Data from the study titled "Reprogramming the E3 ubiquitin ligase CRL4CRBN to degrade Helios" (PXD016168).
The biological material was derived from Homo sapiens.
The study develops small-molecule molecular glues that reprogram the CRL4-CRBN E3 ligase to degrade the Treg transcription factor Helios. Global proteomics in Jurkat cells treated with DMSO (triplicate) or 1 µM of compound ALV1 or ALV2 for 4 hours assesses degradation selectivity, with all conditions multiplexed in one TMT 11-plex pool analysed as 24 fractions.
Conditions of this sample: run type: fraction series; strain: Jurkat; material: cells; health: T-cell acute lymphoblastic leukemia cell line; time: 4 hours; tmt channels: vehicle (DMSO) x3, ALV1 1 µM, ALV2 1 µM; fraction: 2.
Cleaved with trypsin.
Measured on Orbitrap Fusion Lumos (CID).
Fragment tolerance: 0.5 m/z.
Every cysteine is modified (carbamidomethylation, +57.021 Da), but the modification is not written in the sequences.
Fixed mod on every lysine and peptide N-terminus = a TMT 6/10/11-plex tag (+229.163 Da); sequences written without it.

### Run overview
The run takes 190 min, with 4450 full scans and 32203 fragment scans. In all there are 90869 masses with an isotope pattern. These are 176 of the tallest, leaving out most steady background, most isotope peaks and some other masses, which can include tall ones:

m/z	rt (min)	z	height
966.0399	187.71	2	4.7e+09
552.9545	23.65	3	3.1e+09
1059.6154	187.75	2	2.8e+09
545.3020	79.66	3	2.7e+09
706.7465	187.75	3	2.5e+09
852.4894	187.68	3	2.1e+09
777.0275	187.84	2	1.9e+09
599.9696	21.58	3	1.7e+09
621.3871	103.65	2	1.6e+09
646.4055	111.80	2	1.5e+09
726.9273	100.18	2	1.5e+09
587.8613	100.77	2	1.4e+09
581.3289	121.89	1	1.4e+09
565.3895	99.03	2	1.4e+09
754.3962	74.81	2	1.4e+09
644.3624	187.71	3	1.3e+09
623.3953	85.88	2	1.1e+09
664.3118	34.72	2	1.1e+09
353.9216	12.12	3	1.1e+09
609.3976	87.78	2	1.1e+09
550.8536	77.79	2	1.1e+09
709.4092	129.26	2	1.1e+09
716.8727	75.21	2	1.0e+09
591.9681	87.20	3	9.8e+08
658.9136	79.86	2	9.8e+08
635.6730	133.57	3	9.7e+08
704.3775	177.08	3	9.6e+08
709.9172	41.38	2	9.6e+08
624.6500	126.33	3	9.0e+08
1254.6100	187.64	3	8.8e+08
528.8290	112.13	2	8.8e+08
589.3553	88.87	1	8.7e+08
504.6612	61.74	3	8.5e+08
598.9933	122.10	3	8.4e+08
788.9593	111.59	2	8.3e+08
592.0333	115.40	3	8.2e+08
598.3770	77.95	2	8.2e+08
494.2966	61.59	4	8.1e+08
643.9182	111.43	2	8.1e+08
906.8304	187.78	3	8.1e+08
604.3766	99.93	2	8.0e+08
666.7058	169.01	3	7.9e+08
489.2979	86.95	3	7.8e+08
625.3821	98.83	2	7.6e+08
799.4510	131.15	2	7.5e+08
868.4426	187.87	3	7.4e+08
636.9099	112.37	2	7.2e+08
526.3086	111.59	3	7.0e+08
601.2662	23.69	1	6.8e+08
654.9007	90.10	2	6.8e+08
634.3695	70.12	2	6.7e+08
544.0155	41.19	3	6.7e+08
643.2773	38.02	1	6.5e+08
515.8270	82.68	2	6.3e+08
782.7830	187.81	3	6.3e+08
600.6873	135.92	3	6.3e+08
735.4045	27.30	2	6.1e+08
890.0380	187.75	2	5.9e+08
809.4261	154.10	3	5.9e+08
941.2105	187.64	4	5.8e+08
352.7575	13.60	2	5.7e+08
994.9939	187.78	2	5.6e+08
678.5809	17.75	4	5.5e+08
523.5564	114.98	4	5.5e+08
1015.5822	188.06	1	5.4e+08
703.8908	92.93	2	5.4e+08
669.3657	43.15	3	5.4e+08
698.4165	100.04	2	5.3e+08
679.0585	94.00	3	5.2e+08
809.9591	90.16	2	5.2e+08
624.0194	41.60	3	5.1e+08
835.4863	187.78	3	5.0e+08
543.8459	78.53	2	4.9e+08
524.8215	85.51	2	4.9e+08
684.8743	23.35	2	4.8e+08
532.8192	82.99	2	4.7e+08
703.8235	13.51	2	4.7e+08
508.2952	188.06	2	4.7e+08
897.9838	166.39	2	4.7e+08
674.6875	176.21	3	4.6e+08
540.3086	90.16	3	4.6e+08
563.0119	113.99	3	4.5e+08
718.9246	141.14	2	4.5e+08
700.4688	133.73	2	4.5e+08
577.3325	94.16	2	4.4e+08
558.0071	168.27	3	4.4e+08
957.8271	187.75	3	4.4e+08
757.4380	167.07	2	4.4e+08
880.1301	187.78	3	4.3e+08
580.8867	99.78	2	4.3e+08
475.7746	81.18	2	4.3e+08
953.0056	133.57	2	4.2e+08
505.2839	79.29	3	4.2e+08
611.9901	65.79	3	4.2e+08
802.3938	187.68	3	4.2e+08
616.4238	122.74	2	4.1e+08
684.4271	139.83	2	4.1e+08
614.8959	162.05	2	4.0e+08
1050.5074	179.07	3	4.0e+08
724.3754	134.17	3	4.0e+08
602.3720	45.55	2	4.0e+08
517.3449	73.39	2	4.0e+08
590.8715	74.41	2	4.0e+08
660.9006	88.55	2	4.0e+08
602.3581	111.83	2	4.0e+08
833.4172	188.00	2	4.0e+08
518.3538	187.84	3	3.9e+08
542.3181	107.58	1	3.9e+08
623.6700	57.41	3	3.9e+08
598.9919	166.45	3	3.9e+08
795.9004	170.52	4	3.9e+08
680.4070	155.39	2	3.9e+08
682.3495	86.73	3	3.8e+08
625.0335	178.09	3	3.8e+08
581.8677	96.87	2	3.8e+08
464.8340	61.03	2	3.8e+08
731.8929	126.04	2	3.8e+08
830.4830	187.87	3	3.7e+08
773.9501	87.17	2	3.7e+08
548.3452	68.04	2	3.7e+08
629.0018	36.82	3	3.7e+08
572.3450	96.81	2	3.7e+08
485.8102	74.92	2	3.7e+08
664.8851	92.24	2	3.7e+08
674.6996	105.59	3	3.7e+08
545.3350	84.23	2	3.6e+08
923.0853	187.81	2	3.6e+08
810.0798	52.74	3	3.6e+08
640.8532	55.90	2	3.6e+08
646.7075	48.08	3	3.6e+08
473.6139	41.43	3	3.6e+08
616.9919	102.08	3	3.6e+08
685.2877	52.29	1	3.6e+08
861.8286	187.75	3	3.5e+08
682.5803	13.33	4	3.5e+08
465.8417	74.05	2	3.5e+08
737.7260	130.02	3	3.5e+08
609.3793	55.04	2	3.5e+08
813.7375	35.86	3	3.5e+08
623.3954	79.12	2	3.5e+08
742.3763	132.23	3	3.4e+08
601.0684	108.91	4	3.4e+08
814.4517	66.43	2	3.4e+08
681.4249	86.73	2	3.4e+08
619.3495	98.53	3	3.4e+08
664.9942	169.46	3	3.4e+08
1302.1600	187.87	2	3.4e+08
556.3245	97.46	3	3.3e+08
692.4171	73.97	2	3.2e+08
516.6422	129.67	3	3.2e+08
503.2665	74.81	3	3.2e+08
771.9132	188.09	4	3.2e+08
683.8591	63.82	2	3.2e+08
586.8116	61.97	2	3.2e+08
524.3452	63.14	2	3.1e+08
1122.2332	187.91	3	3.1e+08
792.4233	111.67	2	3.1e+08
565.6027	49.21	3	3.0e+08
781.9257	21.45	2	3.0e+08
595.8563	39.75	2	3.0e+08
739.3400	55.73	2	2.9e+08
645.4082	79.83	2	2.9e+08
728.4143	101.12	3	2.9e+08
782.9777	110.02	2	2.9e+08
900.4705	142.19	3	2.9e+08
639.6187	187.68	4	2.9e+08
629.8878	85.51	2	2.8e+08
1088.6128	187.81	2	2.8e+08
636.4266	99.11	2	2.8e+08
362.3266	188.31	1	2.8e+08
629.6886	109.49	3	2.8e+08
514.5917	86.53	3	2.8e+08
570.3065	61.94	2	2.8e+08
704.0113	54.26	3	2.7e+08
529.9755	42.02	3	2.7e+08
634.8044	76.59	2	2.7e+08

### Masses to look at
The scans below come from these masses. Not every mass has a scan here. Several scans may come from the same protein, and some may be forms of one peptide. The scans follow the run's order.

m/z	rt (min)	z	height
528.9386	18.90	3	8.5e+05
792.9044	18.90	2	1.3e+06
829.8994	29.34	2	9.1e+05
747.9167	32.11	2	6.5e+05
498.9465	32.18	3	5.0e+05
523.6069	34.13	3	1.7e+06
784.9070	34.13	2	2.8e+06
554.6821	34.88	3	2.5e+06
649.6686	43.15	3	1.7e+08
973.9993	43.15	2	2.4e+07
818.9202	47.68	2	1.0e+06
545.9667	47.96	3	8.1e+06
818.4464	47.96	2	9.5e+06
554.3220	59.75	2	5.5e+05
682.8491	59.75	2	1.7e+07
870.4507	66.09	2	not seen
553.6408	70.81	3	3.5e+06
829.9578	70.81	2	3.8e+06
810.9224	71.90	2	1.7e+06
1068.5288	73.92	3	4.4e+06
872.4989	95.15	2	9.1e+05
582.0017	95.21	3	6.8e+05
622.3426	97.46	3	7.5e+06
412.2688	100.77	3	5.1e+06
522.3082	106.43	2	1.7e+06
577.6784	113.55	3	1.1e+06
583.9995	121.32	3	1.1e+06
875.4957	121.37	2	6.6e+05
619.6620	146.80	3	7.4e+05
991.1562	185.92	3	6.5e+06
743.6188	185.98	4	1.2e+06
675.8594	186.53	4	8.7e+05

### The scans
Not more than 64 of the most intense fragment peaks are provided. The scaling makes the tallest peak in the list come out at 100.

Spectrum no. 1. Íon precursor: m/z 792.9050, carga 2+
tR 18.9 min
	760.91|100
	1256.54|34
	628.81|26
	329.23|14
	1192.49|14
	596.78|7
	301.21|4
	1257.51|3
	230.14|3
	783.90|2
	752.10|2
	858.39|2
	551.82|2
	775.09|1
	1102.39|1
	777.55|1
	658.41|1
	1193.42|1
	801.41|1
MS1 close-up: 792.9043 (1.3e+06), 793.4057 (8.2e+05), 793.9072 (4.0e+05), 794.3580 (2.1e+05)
Suggested sequence: VPGPM(ox)GPNSGPSSR
Assignment confidence: 0.90
Protein: Decreased expression in renal and prostate cancer protein (DERPC, P0CG12)
Assignments: {"y8": 801.41, "y9": 858.39, "y13": 1256.54, "y13^2": 628.81, "b1": 329.23, "a1": 301.21, "precursor-H2O^2": 783.90, "y13 iso1": 1257.51}

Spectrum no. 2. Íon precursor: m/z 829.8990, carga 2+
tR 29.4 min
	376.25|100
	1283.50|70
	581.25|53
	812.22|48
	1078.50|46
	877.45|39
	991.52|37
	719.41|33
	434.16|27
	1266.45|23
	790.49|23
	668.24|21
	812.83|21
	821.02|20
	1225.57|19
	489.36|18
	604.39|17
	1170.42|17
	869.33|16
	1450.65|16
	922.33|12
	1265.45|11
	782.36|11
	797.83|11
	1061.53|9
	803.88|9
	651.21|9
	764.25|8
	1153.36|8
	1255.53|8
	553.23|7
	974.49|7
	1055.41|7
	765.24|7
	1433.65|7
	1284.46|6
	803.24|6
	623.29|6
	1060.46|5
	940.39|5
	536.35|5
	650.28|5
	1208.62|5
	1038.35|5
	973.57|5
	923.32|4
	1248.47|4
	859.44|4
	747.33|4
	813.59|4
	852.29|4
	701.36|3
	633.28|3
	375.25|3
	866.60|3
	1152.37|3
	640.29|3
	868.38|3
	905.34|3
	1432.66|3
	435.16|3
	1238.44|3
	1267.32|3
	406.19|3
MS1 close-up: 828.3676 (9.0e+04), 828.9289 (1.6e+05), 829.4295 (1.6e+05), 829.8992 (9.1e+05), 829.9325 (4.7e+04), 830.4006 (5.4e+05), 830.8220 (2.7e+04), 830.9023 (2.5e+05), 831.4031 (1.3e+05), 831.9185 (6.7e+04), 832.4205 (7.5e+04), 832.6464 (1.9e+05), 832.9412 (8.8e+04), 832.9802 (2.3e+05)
Suggested sequence: unassigned

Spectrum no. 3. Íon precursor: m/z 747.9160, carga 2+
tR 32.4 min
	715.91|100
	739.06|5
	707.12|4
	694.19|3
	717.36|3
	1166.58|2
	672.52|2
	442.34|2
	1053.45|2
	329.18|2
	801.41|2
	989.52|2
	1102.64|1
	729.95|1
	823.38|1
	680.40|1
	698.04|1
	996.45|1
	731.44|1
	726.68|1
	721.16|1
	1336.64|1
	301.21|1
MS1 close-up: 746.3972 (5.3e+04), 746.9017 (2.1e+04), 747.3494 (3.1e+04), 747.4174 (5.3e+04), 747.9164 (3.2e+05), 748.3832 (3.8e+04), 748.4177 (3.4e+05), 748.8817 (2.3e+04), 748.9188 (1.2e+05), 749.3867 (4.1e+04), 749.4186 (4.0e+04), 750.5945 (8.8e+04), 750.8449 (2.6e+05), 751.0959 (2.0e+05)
Suggested sequence: VITEEM(ox)NGK
Assignment confidence: 0.90
Protein: Band 4.1-like protein 2 (EPB41L2, O43491)
Assignments: {"y4": 694.19, "y8": 1166.58, "b1": 329.18, "b2": 442.34, "b4": 672.52, "b5": 801.41, "a1": 301.21, "precursor-H2O^2": 739.06}

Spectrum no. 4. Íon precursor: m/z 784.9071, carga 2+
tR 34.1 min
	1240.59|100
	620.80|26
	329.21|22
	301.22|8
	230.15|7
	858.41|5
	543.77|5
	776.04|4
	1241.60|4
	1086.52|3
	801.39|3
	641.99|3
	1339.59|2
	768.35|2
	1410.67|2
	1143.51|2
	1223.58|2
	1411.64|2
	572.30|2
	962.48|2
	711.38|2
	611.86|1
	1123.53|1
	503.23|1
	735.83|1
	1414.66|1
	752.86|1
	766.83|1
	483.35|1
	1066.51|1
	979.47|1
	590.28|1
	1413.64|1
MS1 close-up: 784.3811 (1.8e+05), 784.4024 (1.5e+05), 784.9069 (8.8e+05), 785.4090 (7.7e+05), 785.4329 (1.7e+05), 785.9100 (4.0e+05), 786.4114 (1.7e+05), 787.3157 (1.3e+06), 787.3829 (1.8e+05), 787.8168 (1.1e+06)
Against scan 1, the neutral mass is about 16.00 Da lighter. The peaks in common include that scan's b1, y8 and y9. Shifted by that mass, divided by the ion's charge: that scan's y13 to 1240.59, y13^2 to 620.80.
Suggested sequence: VPGPMGPNSGPSSR
Assignment confidence: 0.99
Protein: Decreased expression in renal and prostate cancer protein (DERPC, P0CG12)
Assignments: {"y5": 503.23, "y6": 590.28, "y8": 801.39, "y9": 858.41, "y11": 1086.52, "y11^2": 543.77, "y12": 1143.51, "y13": 1240.59, "y13^2": 620.80, "b1": 329.21, "b5": 711.38, "b6": 768.35, "b8": 979.47, "b9": 1066.51, "b10": 1123.53, "b8-NH3": 962.48, "a1": 301.22, "precursor-H2O^2": 776.04, "y13 iso1": 1241.60}

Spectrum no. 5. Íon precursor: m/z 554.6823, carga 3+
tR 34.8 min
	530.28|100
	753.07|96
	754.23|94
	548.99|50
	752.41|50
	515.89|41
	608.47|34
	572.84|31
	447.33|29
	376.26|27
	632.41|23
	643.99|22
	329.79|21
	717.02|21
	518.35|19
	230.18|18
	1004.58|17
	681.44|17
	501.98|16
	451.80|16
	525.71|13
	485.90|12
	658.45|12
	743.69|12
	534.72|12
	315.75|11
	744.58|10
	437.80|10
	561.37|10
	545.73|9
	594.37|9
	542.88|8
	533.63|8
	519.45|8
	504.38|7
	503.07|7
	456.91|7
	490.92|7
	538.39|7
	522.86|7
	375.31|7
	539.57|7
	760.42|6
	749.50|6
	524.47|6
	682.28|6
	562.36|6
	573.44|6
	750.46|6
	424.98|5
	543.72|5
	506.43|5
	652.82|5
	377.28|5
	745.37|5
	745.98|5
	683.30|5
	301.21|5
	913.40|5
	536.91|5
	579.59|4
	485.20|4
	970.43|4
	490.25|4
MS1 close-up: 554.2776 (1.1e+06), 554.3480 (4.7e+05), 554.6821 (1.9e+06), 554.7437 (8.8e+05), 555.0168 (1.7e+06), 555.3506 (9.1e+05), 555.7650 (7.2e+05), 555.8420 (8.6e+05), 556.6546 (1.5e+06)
Suggested sequence: AKPFQNAAK
Assignment confidence: 0.99
Protein: Histone-lysine N-methyltransferase SETD1A (SETD1A, O15047)
Assignments: {"y1": 376.26, "y2": 447.33, "y3": 518.35, "y4": 632.41, "y5": 760.42, "y7": 1004.58, "y8^2": 681.44, "b1": 301.21, "b2": 658.45, "b2^2": 329.79, "b4^2": 451.80, "b5^2": 515.89, "b6^2": 572.84, "b7^2": 608.47, "b8^2": 643.99, "precursor-H2O^3": 548.99, "y1 iso1": 377.28, "y3 iso1": 519.45}

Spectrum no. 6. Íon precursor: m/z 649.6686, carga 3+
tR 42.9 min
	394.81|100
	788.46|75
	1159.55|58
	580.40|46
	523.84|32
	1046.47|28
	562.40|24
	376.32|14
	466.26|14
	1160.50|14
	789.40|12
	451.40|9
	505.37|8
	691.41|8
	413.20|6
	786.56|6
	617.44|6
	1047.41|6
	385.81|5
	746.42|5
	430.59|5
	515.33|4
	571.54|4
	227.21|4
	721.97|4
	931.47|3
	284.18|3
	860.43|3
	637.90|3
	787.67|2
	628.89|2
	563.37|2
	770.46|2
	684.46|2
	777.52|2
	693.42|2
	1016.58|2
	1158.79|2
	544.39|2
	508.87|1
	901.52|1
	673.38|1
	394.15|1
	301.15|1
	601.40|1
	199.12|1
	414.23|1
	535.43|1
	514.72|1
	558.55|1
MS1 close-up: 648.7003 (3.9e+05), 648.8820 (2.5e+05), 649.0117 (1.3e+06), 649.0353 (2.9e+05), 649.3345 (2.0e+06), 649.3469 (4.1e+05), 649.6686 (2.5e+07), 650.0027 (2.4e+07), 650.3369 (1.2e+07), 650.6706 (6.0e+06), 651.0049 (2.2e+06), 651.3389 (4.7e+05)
Suggested sequence: QCVENADLPEGEK
Assignment confidence: 0.99
Protein: 26S proteasome non-ATPase regulatory subunit 1 (PSMD1, Q99460)
Assignments: {"y1": 376.32, "y2": 505.37, "y3": 562.40, "y4": 691.41, "y5": 788.46, "y5^2": 394.81, "y6": 901.52, "y6^2": 451.40, "y7": 1016.58, "b3": 617.44, "b4": 746.42, "b5": 860.43, "b6": 931.47, "b6^2": 466.26, "b7": 1046.47, "b7^2": 523.84, "b8": 1159.55, "b8^2": 580.40, "b9^2": 628.89, "b11^2": 721.97, "y5-H2O": 770.46, "b8-H2O^2": 571.54, "b10-H2O^2": 684.46, "y3 iso1": 563.37, "y5 iso1": 789.40, "b7 iso1": 1047.41, "b8 iso1": 1160.50}

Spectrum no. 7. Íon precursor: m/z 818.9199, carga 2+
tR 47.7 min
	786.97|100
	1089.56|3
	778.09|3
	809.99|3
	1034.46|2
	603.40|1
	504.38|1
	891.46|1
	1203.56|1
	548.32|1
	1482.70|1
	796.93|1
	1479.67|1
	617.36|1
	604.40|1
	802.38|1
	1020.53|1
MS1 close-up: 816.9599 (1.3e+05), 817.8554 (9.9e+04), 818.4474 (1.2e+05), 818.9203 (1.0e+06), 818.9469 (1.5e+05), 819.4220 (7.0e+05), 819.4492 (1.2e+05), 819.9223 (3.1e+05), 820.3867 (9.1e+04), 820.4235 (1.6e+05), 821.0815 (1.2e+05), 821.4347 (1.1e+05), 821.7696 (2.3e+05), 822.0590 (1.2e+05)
Suggested sequence: GM(ox)NPTGTGAVSFPR
Assignment confidence: 0.60
Protein: Decreased expression in renal and prostate cancer protein (DERPC, P0CG12), if the peptide is right
Assignments: {"y11": 1089.56, "precursor-H2O^2": 809.99}

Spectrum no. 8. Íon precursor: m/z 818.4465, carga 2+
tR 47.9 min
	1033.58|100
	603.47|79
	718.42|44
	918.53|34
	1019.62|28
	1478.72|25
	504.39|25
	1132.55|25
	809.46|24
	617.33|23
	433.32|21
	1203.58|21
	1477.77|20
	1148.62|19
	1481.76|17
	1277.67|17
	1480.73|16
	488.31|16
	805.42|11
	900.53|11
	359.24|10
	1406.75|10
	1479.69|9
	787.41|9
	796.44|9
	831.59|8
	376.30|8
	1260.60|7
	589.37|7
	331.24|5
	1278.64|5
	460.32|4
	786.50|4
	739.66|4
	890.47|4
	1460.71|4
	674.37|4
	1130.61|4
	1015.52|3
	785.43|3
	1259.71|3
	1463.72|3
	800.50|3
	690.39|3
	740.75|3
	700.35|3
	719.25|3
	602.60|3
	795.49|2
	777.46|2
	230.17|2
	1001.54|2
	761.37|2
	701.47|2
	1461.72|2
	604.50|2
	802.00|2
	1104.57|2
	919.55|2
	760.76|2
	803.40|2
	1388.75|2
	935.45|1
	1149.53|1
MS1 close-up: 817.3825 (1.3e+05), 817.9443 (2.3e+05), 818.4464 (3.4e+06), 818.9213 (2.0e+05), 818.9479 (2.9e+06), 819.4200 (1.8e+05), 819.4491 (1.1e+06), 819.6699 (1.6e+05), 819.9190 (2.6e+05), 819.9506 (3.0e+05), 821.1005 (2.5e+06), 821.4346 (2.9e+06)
Suggested sequence: EEETSIDVAGK
Assignment confidence: 0.99
Protein: Monocarboxylate transporter 1 (SLC16A1, P53985)
Assignments: {"y1": 376.30, "y2": 433.32, "y3": 504.39, "y4": 603.47, "y6": 831.59, "y7": 918.53, "y8": 1019.62, "y9": 1148.62, "y10": 1277.67, "b1": 359.24, "b2": 488.31, "b3": 617.33, "b5": 805.42, "b7": 1033.58, "b8": 1132.55, "b9": 1203.58, "b10": 1260.60, "y9-H2O": 1130.61, "y10-H2O": 1259.71, "b5-H2O": 787.41, "b7-H2O": 1015.52, "a1": 331.24, "a2": 460.32, "a3": 589.37, "a4": 690.39, "a5": 777.46, "a6": 890.47, "y5 or b4": 718.42, "b6-H2O or y7-H2O": 900.53, "precursor-H2O^2": 809.46, "y4 iso1": 604.50, "y7 iso1": 919.55, "y9 iso1": 1149.53, "y10 iso1": 1278.64}

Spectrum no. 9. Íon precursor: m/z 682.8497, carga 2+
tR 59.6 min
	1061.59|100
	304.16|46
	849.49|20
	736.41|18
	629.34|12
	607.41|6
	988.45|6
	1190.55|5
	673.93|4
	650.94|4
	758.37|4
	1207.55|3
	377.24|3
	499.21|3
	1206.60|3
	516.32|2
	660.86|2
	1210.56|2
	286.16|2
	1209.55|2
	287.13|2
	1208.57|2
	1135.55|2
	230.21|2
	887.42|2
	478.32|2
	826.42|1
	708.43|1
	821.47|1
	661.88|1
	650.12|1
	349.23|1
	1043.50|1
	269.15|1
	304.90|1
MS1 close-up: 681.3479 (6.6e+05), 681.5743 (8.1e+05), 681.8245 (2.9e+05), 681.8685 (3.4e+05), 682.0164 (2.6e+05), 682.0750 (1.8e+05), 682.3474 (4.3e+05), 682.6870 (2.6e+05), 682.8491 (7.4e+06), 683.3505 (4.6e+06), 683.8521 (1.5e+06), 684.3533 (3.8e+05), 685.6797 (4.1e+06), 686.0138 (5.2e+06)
Suggested sequence: FTEELPDER
Assignment confidence: 0.99
Protein: KH homology domain-containing protein 4 (KHDC4, Q7Z7F0)
Assignments: {"y2": 304.16, "y4": 516.32, "y5": 629.34, "y6": 758.37, "y8": 988.45, "b1": 377.24, "b2": 478.32, "b3": 607.41, "b4": 736.41, "b5": 849.49, "b7": 1061.59, "b8": 1190.55, "y2-H2O": 286.16, "y4-NH3": 499.21, "b7-H2O": 1043.50, "a1": 349.23, "precursor-H2O^2": 673.93}

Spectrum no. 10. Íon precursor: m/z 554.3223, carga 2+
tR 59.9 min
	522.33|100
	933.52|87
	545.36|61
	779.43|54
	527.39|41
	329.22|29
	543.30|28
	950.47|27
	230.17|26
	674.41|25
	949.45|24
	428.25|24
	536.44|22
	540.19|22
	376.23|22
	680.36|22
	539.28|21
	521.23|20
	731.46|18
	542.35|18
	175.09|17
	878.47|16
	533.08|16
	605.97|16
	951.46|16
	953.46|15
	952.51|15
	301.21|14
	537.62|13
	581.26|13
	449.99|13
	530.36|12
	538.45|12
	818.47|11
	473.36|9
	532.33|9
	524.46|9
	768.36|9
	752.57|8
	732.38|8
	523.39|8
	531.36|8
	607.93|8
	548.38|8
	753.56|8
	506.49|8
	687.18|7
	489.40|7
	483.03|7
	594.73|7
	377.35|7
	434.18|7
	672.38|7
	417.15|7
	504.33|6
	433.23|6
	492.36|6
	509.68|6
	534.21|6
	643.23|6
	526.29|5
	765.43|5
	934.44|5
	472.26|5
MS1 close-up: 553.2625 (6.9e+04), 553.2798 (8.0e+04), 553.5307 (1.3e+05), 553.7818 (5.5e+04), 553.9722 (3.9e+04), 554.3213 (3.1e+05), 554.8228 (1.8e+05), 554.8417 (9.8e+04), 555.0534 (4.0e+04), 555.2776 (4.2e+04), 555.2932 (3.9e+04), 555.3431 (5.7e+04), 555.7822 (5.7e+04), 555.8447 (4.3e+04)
Suggested sequence: VVVFGSDR
Assignment confidence: 0.99
Protein: Phosphoinositide 3-kinase regulatory subunit 5 (PIK3R5, Q8WYR1)
Assignments: {"y1": 175.09, "y4": 434.18, "y5": 581.26, "y6": 680.36, "y7": 779.43, "b1": 329.22, "b2": 428.25, "b3": 527.39, "b4": 674.41, "b5": 731.46, "b6": 818.47, "b7": 933.52, "y4-NH3": 417.15, "a1": 301.21, "precursor-H2O^2": 545.36, "b5 iso1": 732.38, "b7 iso1": 934.44}

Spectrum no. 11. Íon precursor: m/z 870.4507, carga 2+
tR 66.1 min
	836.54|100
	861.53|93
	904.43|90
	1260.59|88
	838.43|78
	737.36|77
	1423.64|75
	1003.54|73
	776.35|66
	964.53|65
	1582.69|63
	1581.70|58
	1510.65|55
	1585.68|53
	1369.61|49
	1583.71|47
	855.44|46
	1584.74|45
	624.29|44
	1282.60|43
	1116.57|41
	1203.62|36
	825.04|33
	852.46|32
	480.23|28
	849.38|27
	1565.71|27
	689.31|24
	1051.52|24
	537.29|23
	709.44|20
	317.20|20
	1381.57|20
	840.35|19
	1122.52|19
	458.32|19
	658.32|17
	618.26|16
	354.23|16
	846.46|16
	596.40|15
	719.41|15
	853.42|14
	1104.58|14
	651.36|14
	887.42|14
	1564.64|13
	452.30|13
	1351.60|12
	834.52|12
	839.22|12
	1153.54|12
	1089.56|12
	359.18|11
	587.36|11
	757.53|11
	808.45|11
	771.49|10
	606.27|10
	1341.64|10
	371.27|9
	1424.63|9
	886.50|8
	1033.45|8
Suggested sequence: SYGSLVQSACSPVR
Assignment confidence: 0.99
Protein: LysM and putative peptidoglycan-binding domain-containing protein 1 (LYSMD1, Q96S90)
Assignments: {"y3": 371.27, "y4": 458.32, "y5": 618.26, "y6": 689.31, "y7": 776.35, "y8": 904.43, "y9": 1003.54, "y10": 1116.57, "y11": 1203.62, "y12": 1260.59, "y13": 1423.64, "b1": 317.20, "b2": 480.23, "b3": 537.29, "b4": 624.29, "b5": 737.36, "b6": 836.54, "b7": 964.53, "b8": 1051.52, "b9": 1122.52, "b10": 1282.60, "b11": 1369.61, "b13": 1565.71, "y3-NH3": 354.23, "y8-NH3": 887.42, "b4-H2O": 606.27, "b5-H2O": 719.41, "b8-H2O": 1033.45, "b9-H2O": 1104.58, "b11-H2O": 1351.60, "a2": 452.30, "a4": 596.40, "a5": 709.44, "a6": 808.45, "a11": 1341.64, "precursor-H2O^2": 861.53, "y13 iso1": 1424.63}

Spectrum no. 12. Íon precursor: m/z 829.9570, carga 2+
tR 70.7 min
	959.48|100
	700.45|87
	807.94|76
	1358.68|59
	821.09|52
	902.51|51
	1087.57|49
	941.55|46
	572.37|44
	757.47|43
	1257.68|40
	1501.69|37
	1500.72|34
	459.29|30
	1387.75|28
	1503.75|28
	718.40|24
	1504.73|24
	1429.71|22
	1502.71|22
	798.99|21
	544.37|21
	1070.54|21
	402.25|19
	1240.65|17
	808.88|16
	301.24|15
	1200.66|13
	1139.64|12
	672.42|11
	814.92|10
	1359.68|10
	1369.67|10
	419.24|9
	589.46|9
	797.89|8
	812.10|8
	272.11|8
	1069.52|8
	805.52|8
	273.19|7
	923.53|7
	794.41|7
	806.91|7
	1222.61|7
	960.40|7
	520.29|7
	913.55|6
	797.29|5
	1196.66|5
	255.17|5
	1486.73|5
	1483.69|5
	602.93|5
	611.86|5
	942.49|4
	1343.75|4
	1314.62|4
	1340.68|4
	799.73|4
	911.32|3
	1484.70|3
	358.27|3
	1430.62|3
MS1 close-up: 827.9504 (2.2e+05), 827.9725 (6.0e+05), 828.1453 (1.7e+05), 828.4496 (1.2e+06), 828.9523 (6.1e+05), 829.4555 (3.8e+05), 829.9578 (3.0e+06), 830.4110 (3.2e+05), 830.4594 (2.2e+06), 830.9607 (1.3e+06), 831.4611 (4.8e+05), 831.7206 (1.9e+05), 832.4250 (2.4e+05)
Suggested sequence: ATGLQGPSPTTFPR
Assignment confidence: 0.99
Protein: Decreased expression in renal and prostate cancer protein (DERPC, P0CG12)
Assignments: {"y2": 272.11, "y3": 419.24, "y4": 520.29, "y6": 718.40, "y7": 805.52, "y8": 902.51, "y9": 959.48, "y10": 1087.57, "y11": 1200.66, "y12": 1257.68, "y13": 1358.68, "b1": 301.24, "b2": 402.25, "b3": 459.29, "b4": 572.37, "b5": 700.45, "b6": 757.47, "b8": 941.55, "b10": 1139.64, "b11": 1240.65, "b12": 1387.75, "y2-NH3": 255.17, "y10-H2O": 1069.52, "y10-NH3": 1070.54, "y13-H2O": 1340.68, "b8-H2O": 923.53, "b11-H2O": 1222.61, "b12-H2O": 1369.67, "a5": 672.42, "a8": 913.55, "a4 or y10^2": 544.37, "precursor-H2O^2": 821.09, "y9 iso1": 960.40, "y13 iso1": 1359.68}

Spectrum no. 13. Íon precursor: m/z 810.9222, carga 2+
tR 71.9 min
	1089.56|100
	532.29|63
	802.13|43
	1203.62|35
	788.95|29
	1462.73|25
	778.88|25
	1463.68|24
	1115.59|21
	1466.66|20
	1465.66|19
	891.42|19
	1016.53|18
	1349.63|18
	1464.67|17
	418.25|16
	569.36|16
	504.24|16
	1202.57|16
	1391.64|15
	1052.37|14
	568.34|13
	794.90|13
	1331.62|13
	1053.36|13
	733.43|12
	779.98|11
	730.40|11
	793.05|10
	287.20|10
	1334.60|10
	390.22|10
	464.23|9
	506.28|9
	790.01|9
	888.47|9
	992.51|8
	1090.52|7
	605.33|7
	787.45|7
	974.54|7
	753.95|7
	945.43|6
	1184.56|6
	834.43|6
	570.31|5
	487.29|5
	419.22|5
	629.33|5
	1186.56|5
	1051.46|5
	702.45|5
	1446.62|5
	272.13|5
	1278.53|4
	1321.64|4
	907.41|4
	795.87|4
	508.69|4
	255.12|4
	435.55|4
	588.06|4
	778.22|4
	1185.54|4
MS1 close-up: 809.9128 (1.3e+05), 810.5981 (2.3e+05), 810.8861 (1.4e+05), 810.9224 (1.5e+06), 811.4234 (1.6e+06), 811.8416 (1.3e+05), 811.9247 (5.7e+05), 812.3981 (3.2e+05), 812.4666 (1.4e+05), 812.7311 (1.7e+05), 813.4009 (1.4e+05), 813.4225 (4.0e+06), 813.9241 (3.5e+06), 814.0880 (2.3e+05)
Suggested sequence: GMNPTGTGAVSFPR
Assignment confidence: 0.99
Protein: Decreased expression in renal and prostate cancer protein (DERPC, P0CG12)
Assignments: {"y2": 272.13, "y3": 419.22, "y4": 506.28, "y5": 605.33, "y7": 733.43, "y8": 834.43, "y9": 891.42, "y10": 992.51, "y11": 1089.56, "y12": 1203.62, "y13": 1334.60, "b1": 287.20, "b2": 418.25, "b3": 532.29, "b4": 629.33, "b5": 730.40, "b6": 787.45, "b7": 888.47, "b8": 945.43, "b9": 1016.53, "b10": 1115.59, "b11": 1202.57, "b12": 1349.63, "b13": 1446.62, "y2-NH3": 255.12, "y10-H2O": 974.54, "y12-NH3": 1186.56, "b11-H2O": 1184.56, "b12-H2O": 1331.62, "a2": 390.22, "a3": 504.24, "a5": 702.45, "a12": 1321.64, "precursor-H2O^2": 802.13, "y11 iso1": 1090.52}

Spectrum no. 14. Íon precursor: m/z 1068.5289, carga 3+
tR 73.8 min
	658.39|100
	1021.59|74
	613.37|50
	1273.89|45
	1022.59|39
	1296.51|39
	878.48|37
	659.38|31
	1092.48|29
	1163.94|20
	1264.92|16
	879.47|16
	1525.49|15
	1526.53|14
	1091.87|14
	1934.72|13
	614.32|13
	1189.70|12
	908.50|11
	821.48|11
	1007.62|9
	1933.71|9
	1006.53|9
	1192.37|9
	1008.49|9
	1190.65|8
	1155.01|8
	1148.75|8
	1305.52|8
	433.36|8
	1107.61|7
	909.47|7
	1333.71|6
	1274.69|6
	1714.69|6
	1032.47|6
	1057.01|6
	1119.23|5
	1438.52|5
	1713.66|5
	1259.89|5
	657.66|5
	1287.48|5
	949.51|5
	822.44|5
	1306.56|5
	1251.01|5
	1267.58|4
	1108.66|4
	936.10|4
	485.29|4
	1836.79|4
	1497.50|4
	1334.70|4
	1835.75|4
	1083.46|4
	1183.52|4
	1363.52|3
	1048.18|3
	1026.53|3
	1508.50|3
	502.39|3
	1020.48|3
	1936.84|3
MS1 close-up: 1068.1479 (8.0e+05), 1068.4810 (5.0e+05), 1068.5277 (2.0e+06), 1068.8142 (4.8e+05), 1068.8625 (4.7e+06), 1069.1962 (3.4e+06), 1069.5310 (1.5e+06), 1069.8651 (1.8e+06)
Suggested sequence: GPTQPPTLPAGSGSNDETCTGAGYPQGK
Assignment confidence: 0.99
Protein: Eukaryotic peptide chain release factor GTP-binding subunit ERF3B (GSPT2, Q8IYD1)
Assignments: {"y2": 433.36, "y4": 658.39, "y5": 821.48, "y6": 878.48, "y7": 949.51, "y8": 1006.53, "y9": 1107.61, "y10": 1267.58, "y16^2": 936.10, "y20^2": 1092.48, "y21^2": 1148.75, "y24^2": 1296.51, "b3": 485.29, "b4": 613.37, "b7": 908.50, "b8": 1021.59, "b10": 1189.70, "b12": 1333.71, "b17": 1835.75, "b18": 1936.84, "b22^2": 1163.94, "b23^2": 1192.37, "b24^2": 1273.89, "b21-H2O^2": 1119.23, "b4 iso1": 614.32, "y4 iso1": 659.38, "y5 iso1": 822.44, "y6 iso1": 879.47, "b8 iso1": 1022.59, "y9 iso1": 1108.66, "b10 iso1": 1190.65, "b12 iso1": 1334.70, "b17 iso1": 1836.79}

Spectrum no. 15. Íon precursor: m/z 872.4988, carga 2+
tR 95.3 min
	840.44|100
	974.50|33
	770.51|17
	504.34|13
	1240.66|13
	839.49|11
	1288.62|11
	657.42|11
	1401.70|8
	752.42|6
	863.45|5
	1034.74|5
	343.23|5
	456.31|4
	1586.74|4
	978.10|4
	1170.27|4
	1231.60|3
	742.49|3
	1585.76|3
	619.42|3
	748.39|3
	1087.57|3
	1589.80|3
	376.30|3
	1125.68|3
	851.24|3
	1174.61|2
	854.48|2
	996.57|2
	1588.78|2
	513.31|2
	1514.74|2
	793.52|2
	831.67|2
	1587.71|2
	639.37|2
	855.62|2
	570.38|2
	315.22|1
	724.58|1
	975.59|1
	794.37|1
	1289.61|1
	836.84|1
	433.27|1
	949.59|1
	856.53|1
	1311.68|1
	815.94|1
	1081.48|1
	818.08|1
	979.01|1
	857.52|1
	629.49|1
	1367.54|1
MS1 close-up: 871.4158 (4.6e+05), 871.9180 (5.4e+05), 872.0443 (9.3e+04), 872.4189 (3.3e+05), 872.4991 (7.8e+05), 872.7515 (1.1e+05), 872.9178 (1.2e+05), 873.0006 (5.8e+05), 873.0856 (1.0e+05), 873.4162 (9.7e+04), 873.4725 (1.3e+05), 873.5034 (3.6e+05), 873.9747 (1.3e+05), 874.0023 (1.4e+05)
Suggested sequence: LIGGSIPEEDAGK
Assignment confidence: 0.99
Protein: Omega-amidase NIT2 (NIT2, Q9NQR4)
Assignments: {"y1": 376.30, "y2": 433.27, "y3": 504.34, "y4": 619.42, "y5": 748.39, "y7": 974.50, "y8": 1087.57, "y9": 1174.61, "y10": 1231.60, "y11": 1288.62, "y12": 1401.70, "b1": 343.23, "b2": 456.31, "b3": 513.31, "b4": 570.38, "b5": 657.42, "b6": 770.51, "b8": 996.57, "b9": 1125.68, "b10": 1240.66, "b11": 1311.68, "b5-H2O": 639.37, "b6-H2O": 752.42, "a1": 315.22, "a6": 742.49, "a7": 839.49, "precursor-H2O^2": 863.45, "y7 iso1": 975.59, "y11 iso1": 1289.61}

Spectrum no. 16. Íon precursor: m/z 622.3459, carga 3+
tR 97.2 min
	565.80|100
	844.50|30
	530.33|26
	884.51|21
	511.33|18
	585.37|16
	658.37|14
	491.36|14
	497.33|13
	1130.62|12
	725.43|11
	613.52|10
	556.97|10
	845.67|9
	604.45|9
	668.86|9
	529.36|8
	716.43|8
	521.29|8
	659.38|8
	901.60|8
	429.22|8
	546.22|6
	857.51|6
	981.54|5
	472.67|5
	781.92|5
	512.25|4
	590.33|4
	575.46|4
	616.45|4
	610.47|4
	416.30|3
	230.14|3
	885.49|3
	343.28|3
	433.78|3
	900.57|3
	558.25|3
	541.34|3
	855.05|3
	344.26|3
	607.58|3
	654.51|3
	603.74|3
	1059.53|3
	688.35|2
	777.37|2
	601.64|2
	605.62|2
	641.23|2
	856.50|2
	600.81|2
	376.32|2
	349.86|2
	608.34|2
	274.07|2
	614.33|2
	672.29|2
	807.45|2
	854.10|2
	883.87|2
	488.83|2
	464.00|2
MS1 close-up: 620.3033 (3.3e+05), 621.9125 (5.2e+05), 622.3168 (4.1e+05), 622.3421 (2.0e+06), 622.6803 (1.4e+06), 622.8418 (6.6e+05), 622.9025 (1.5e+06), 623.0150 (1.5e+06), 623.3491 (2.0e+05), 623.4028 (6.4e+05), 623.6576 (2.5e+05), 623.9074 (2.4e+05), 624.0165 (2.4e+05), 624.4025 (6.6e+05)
Suggested sequence: NLTTGPAHWELLQR
Assignment confidence: 0.99
Protein: Omega-amidase NIT2 (NIT2, Q9NQR4)
Assignments: {"y3": 416.30, "y4": 529.36, "y5": 658.37, "y6": 844.50, "y7": 981.54, "y7^2": 491.36, "y9^2": 575.46, "y10^2": 603.74, "y11^2": 654.51, "b3": 558.25, "b5": 716.43, "b7": 884.51, "b9^2": 604.45, "b10^2": 668.86, "b11^2": 725.43, "b12^2": 781.92, "b3-NH3": 541.34, "b7-H2O^2": 433.78, "a2": 429.22, "a3": 530.33, "b8^2 or y4-H2O": 511.33, "y6 iso1": 845.67, "b7 iso1": 885.49}

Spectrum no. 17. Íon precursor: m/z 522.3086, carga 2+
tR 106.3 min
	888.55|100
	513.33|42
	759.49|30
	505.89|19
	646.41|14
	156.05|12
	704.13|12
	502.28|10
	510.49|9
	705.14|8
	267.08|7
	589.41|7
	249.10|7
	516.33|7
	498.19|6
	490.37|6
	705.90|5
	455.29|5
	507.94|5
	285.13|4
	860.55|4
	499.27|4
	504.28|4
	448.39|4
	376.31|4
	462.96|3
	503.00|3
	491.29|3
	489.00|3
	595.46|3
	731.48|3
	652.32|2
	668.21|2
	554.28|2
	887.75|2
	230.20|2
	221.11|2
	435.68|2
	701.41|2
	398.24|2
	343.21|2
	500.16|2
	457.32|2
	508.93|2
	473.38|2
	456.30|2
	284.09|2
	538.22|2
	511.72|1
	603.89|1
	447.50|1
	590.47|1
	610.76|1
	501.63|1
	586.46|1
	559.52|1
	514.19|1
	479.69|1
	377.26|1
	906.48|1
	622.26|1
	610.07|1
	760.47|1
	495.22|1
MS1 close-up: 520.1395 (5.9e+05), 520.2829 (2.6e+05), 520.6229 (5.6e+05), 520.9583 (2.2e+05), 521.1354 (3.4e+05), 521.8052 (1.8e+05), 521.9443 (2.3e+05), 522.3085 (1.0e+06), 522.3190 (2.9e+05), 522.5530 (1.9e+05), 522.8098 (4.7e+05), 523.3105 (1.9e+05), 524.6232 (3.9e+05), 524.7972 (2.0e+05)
Suggested sequence: LFVGLEH
Assignment confidence: 0.99
Protein: KH homology domain-containing protein 4 (KHDC4, Q7Z7F0)
Assignments: {"y1": 156.05, "y2": 285.13, "y4": 455.29, "y5": 554.28, "b2": 490.37, "b3": 589.41, "b4": 646.41, "b5": 759.49, "b6": 888.55, "y2-H2O": 267.08, "a5": 731.48, "a6": 860.55, "precursor-H2O^2": 513.33, "y4 iso1": 456.30, "b3 iso1": 590.47, "b5 iso1": 760.47}

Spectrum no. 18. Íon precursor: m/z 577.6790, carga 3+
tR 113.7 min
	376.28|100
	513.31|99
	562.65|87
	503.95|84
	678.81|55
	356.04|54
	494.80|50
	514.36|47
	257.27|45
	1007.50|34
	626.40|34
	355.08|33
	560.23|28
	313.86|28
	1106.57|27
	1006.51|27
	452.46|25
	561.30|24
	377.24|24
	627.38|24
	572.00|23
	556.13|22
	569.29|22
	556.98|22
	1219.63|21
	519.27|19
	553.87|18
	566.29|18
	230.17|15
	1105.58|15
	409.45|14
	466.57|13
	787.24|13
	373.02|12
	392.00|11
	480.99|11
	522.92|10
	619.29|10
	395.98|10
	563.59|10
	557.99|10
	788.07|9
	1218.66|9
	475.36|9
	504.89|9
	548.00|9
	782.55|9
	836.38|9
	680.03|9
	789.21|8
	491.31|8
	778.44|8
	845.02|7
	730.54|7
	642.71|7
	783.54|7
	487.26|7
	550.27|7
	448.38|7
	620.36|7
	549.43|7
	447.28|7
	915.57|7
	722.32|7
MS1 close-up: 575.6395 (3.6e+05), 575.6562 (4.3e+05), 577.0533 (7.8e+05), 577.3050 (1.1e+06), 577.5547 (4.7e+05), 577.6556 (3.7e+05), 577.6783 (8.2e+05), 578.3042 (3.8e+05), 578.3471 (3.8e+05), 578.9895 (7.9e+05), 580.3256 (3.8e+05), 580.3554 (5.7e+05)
Suggested sequence: FTATAS(fo)LGVIHK
Assignment confidence: 0.70
Could also be: FTAT(fo)ASLGVIHK (prob. 0.20)
Protein: 26S proteasome non-ATPase regulatory subunit 1 (PSMD1, Q99460)
Assignments (top candidate): {"y1": 376.28, "y2": 513.31, "y2^2": 257.27, "y3": 626.40, "y3^2": 313.86, "y5": 782.55, "y5^2": 392.00, "y6^2": 448.38, "y11^3": 452.46, "b3": 549.43, "b6": 836.38, "b7^2": 475.36, "b8": 1006.51, "b8^2": 503.95, "b9": 1105.58, "b10": 1218.66, "b11^2": 678.81, "b8-H2O^2": 494.80, "precursor-H2O^3": 572.00}

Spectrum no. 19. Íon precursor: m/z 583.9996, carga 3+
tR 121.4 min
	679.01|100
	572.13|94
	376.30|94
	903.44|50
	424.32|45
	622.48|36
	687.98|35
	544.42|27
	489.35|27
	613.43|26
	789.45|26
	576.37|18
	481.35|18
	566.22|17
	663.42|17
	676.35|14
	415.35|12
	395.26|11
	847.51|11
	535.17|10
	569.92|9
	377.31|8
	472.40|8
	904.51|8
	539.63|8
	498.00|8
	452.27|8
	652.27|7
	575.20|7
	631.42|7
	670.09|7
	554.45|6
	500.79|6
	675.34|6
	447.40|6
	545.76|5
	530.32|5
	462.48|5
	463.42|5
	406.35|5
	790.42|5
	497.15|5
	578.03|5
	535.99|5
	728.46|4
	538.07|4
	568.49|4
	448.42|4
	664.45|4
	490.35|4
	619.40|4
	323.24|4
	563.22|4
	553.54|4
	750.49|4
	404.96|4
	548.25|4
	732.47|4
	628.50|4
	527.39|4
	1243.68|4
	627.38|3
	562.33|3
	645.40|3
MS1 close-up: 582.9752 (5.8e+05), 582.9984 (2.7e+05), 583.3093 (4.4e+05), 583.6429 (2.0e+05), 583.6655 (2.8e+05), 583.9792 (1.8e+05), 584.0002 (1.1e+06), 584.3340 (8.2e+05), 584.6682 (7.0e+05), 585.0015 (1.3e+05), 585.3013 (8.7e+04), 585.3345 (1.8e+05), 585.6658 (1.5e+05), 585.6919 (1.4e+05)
Suggested sequence: DMSLINPSSSLK
Assignment confidence: 0.99
Protein: Thiosulfate sulfurtransferase/rhodanese-like domain-containing protein 2 (TSTD2, Q5T7W7)
Assignments: {"y1": 376.30, "y2": 489.35, "y3": 576.37, "y4": 663.42, "y5": 750.49, "y6": 847.51, "y6^2": 424.32, "y7^2": 481.35, "y8^2": 538.07, "b3": 563.22, "b4": 676.35, "b5": 789.45, "b5^2": 395.26, "b6": 903.44, "b6^2": 452.27, "b7^2": 500.79, "b8^2": 544.42, "b10^2": 631.42, "b11^2": 687.98, "y4-H2O": 645.40, "y5-H2O": 732.47, "y6-H2O^2": 415.35, "b10-H2O^2": 622.48, "b11-H2O^2": 679.01, "y7-H2O^2 or y2-NH3": 472.40, "b8-H2O^2 or a3": 535.17, "y1 iso1": 377.31, "y2 iso1": 490.35, "y4 iso1": 664.45, "b5 iso1": 790.42, "b6 iso1": 904.51}

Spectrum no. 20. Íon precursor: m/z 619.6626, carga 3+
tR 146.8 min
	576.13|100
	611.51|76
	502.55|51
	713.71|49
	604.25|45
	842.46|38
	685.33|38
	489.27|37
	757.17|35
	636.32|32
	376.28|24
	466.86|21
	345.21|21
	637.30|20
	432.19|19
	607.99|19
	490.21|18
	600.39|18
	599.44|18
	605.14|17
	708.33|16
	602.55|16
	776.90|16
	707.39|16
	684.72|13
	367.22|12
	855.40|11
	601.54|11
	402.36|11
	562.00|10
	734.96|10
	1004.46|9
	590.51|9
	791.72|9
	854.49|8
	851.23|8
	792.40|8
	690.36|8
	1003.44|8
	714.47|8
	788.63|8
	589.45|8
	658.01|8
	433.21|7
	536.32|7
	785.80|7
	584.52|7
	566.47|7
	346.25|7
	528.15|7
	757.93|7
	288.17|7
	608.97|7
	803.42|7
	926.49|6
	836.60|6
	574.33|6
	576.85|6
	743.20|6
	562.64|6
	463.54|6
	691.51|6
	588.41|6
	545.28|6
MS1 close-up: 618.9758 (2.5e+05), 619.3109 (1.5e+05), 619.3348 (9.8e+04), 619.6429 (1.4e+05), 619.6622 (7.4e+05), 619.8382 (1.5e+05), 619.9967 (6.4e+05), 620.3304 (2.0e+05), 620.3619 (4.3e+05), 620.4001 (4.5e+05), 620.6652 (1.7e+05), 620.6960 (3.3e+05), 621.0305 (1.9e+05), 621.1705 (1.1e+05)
Suggested sequence: SGGTTGIEAFAFGSGLR
Assignment confidence: 0.99
Protein: Histone-lysine N-methyltransferase SETD1A (SETD1A, O15047)
Assignments: {"y2": 288.17, "y3": 345.21, "y4": 432.19, "y5": 489.27, "y6": 636.32, "y7": 707.39, "y8": 854.49, "y11^2": 584.52, "b7": 803.42, "b7^2": 402.36, "b8^2": 466.86, "b9": 1003.44, "b9^2": 502.55, "b10^2": 576.13, "b11^2": 611.51, "b12^2": 685.33, "b14^2": 757.17, "b11-H2O^2": 602.55, "y14^2 or b13^2": 713.71, "y4 iso1": 433.21}

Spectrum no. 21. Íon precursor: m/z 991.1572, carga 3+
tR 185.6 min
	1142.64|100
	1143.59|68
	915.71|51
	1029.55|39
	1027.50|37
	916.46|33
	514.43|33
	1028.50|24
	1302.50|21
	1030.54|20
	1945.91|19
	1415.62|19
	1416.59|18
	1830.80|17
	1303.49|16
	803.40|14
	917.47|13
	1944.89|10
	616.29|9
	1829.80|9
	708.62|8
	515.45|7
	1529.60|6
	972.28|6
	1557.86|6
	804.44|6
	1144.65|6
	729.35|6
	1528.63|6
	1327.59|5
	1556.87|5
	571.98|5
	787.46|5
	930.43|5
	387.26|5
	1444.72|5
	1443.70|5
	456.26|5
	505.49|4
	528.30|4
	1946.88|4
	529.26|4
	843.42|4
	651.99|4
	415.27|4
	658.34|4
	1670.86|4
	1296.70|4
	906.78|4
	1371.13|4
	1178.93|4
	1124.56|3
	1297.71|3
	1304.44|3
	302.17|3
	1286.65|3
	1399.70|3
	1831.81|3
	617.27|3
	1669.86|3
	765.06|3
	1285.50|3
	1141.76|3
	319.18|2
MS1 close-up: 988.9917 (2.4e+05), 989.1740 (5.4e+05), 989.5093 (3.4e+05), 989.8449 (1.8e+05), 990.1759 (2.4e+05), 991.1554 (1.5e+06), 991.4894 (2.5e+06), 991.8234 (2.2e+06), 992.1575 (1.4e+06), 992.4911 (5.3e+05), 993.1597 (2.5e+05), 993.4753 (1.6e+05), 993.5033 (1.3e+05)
Suggested sequence: GIEEEEILPGFILCDPSNLCHSGR
Assignment confidence: 0.99
Protein: Eukaryotic peptide chain release factor GTP-binding subunit ERF3B (GSPT2, Q8IYD1)
Assignments: {"y3": 319.18, "y4": 456.26, "y5": 616.29, "y6": 729.35, "y7": 843.42, "y8": 930.43, "y9": 1027.50, "y9^2": 514.43, "y11": 1302.50, "y11^2": 651.99, "y12": 1415.62, "y12^2": 708.62, "y13": 1528.63, "y13^2": 765.06, "y16": 1829.80, "y17^2": 972.28, "y22^2": 1286.65, "b4": 658.34, "b5": 787.46, "b6": 916.46, "b7": 1029.55, "b8": 1142.64, "b10": 1296.70, "b11": 1443.70, "b12": 1556.87, "b13": 1669.86, "b15": 1944.89, "b22^2": 1371.13, "y3-NH3": 302.17, "y11-NH3": 1285.50, "b14^2 or y16^2": 915.71, "y5 iso1": 617.27, "b6 iso1": 917.47, "b7 iso1": 1030.54, "b8 iso1": 1143.59, "b10 iso1": 1297.71, "y11 iso1": 1303.49, "y12 iso1": 1416.59, "b11 iso1": 1444.72, "y13 iso1": 1529.60, "b12 iso1": 1557.86}

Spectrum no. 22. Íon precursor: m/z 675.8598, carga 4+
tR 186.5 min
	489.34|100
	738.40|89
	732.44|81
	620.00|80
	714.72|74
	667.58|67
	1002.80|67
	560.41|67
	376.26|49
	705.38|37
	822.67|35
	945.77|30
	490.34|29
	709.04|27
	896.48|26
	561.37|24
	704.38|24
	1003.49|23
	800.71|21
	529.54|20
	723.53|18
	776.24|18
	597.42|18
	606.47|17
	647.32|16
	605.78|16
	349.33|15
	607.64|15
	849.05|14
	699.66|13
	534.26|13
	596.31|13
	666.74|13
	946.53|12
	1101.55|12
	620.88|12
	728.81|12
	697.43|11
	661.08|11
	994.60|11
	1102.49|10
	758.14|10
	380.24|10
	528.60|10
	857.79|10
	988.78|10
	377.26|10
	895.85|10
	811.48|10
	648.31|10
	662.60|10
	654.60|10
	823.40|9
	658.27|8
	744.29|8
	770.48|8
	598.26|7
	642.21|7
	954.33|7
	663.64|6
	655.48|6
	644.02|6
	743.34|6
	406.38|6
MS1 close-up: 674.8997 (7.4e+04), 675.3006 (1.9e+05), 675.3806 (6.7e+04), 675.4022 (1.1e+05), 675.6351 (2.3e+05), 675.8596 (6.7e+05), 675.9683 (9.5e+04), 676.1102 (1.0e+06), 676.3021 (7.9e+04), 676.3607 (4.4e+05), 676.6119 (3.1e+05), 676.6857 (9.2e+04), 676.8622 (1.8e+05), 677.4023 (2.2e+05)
Suggested sequence: GCSLGPWNHIYEFVNHAIK
Assignment confidence: 0.99
Protein: Ankyrin repeat and SOCS box protein 3 (ASB3, Q9Y575)
Assignments: {"y1": 376.26, "y2": 489.34, "y3": 560.41, "y4": 697.43, "y4^2": 349.33, "y5": 811.48, "y5^2": 406.38, "y7^2": 529.54, "y11^2": 800.71, "y12^2": 857.79, "b3": 534.26, "b4": 647.32, "b5": 704.38, "b8": 1101.55, "b9^2": 620.00, "b11^2": 758.14, "b12^2": 822.67, "b13^2": 895.85, "b14^2": 945.77, "b15^2": 1002.80, "b16^3": 714.72, "b17^3": 738.40, "y1 iso1": 377.26, "y2 iso1": 490.34, "y3 iso1": 561.37, "b8 iso1": 1102.49}

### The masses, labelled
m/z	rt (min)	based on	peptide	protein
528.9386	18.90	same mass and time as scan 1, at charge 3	VPGPM(ox)GPNSGPSSR	DERPC
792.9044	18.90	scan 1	VPGPM(ox)GPNSGPSSR	DERPC
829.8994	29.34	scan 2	unknown	-
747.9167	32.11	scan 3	VITEEM(ox)NGK	EPB41L2
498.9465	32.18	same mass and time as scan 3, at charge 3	VITEEM(ox)NGK	EPB41L2
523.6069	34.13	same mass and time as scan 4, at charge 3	VPGPMGPNSGPSSR	DERPC
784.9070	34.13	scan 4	VPGPMGPNSGPSSR	DERPC
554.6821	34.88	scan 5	AKPFQNAAK	SETD1A
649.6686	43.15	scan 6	QCVENADLPEGEK	PSMD1
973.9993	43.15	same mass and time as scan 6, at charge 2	QCVENADLPEGEK	PSMD1
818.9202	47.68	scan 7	GM(ox)NPTGTGAVSFPR (uncertain)	DERPC, if the peptide is right
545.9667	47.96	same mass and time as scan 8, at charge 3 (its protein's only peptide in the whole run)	EEETSIDVAGK	SLC16A1 (rests on one peptide)
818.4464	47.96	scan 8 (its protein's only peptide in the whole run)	EEETSIDVAGK	SLC16A1 (rests on one peptide)
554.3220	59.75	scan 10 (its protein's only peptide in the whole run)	VVVFGSDR	PIK3R5 (rests on one peptide)
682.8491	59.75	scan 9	FTEELPDER	KHDC4
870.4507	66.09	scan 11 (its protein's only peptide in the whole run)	SYGSLVQSACSPVR	LYSMD1 (rests on one peptide)
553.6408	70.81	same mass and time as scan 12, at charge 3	ATGLQGPSPTTFPR	DERPC
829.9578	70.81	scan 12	ATGLQGPSPTTFPR	DERPC
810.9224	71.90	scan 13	GMNPTGTGAVSFPR	DERPC
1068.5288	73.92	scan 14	GPTQPPTLPAGSGSNDETCTGAGYPQGK	GSPT2
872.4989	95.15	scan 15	LIGGSIPEEDAGK	NIT2
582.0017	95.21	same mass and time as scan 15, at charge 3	LIGGSIPEEDAGK	NIT2
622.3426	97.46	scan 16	NLTTGPAHWELLQR	NIT2
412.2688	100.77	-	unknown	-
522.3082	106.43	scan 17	LFVGLEH	KHDC4
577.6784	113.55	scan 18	FTATAS(fo)LGVIHK (site uncertain)	PSMD1
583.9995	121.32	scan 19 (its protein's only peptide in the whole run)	DMSLINPSSSLK	TSTD2 (rests on one peptide)
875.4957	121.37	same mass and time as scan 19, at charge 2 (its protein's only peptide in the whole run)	DMSLINPSSSLK	TSTD2 (rests on one peptide)
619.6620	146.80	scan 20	SGGTTGIEAFAFGSGLR	SETD1A
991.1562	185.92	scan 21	GIEEEEILPGFILCDPSNLCHSGR	GSPT2
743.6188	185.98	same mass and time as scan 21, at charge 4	GIEEEEILPGFILCDPSNLCHSGR	GSPT2
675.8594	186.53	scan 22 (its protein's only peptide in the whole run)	GCSLGPWNHIYEFVNHAIK	ASB3 (rests on one peptide)

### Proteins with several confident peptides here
- Scans 1, 4, 12 and 13: 3 peptides of Decreased expression in renal and prostate cancer protein (DERPC, P0CG12). These scans cover residues 101-114, 309-322 and 416-429 of its 524 residues. Scan 7 may belong here too.
- Scans 5 and 20: 2 peptides of Histone-lysine N-methyltransferase SETD1A (SETD1A, O15047). These scans cover residues 834-842 and 869-885 of its 1707 residues.
- Scans 6 and 18: 2 peptides of 26S proteasome non-ATPase regulatory subunit 1 (PSMD1, Q99460). These scans cover residues 111-123 and 402-413 of its 953 residues.
- Scans 9 and 17: 2 peptides of KH homology domain-containing protein 4 (KHDC4, Q7Z7F0). These scans cover residues 235-241 and 464-472 of its 614 residues.
- Scans 14 and 21: 2 peptides of Eukaryotic peptide chain release factor GTP-binding subunit ERF3B (GSPT2, Q8IYD1). These scans cover residues 75-102 and 497-520 of its 628 residues.
- Scans 15 and 16: 2 peptides of Omega-amidase NIT2 (NIT2, Q9NQR4). These scans cover residues 80-92 and 180-193 of its 276 residues.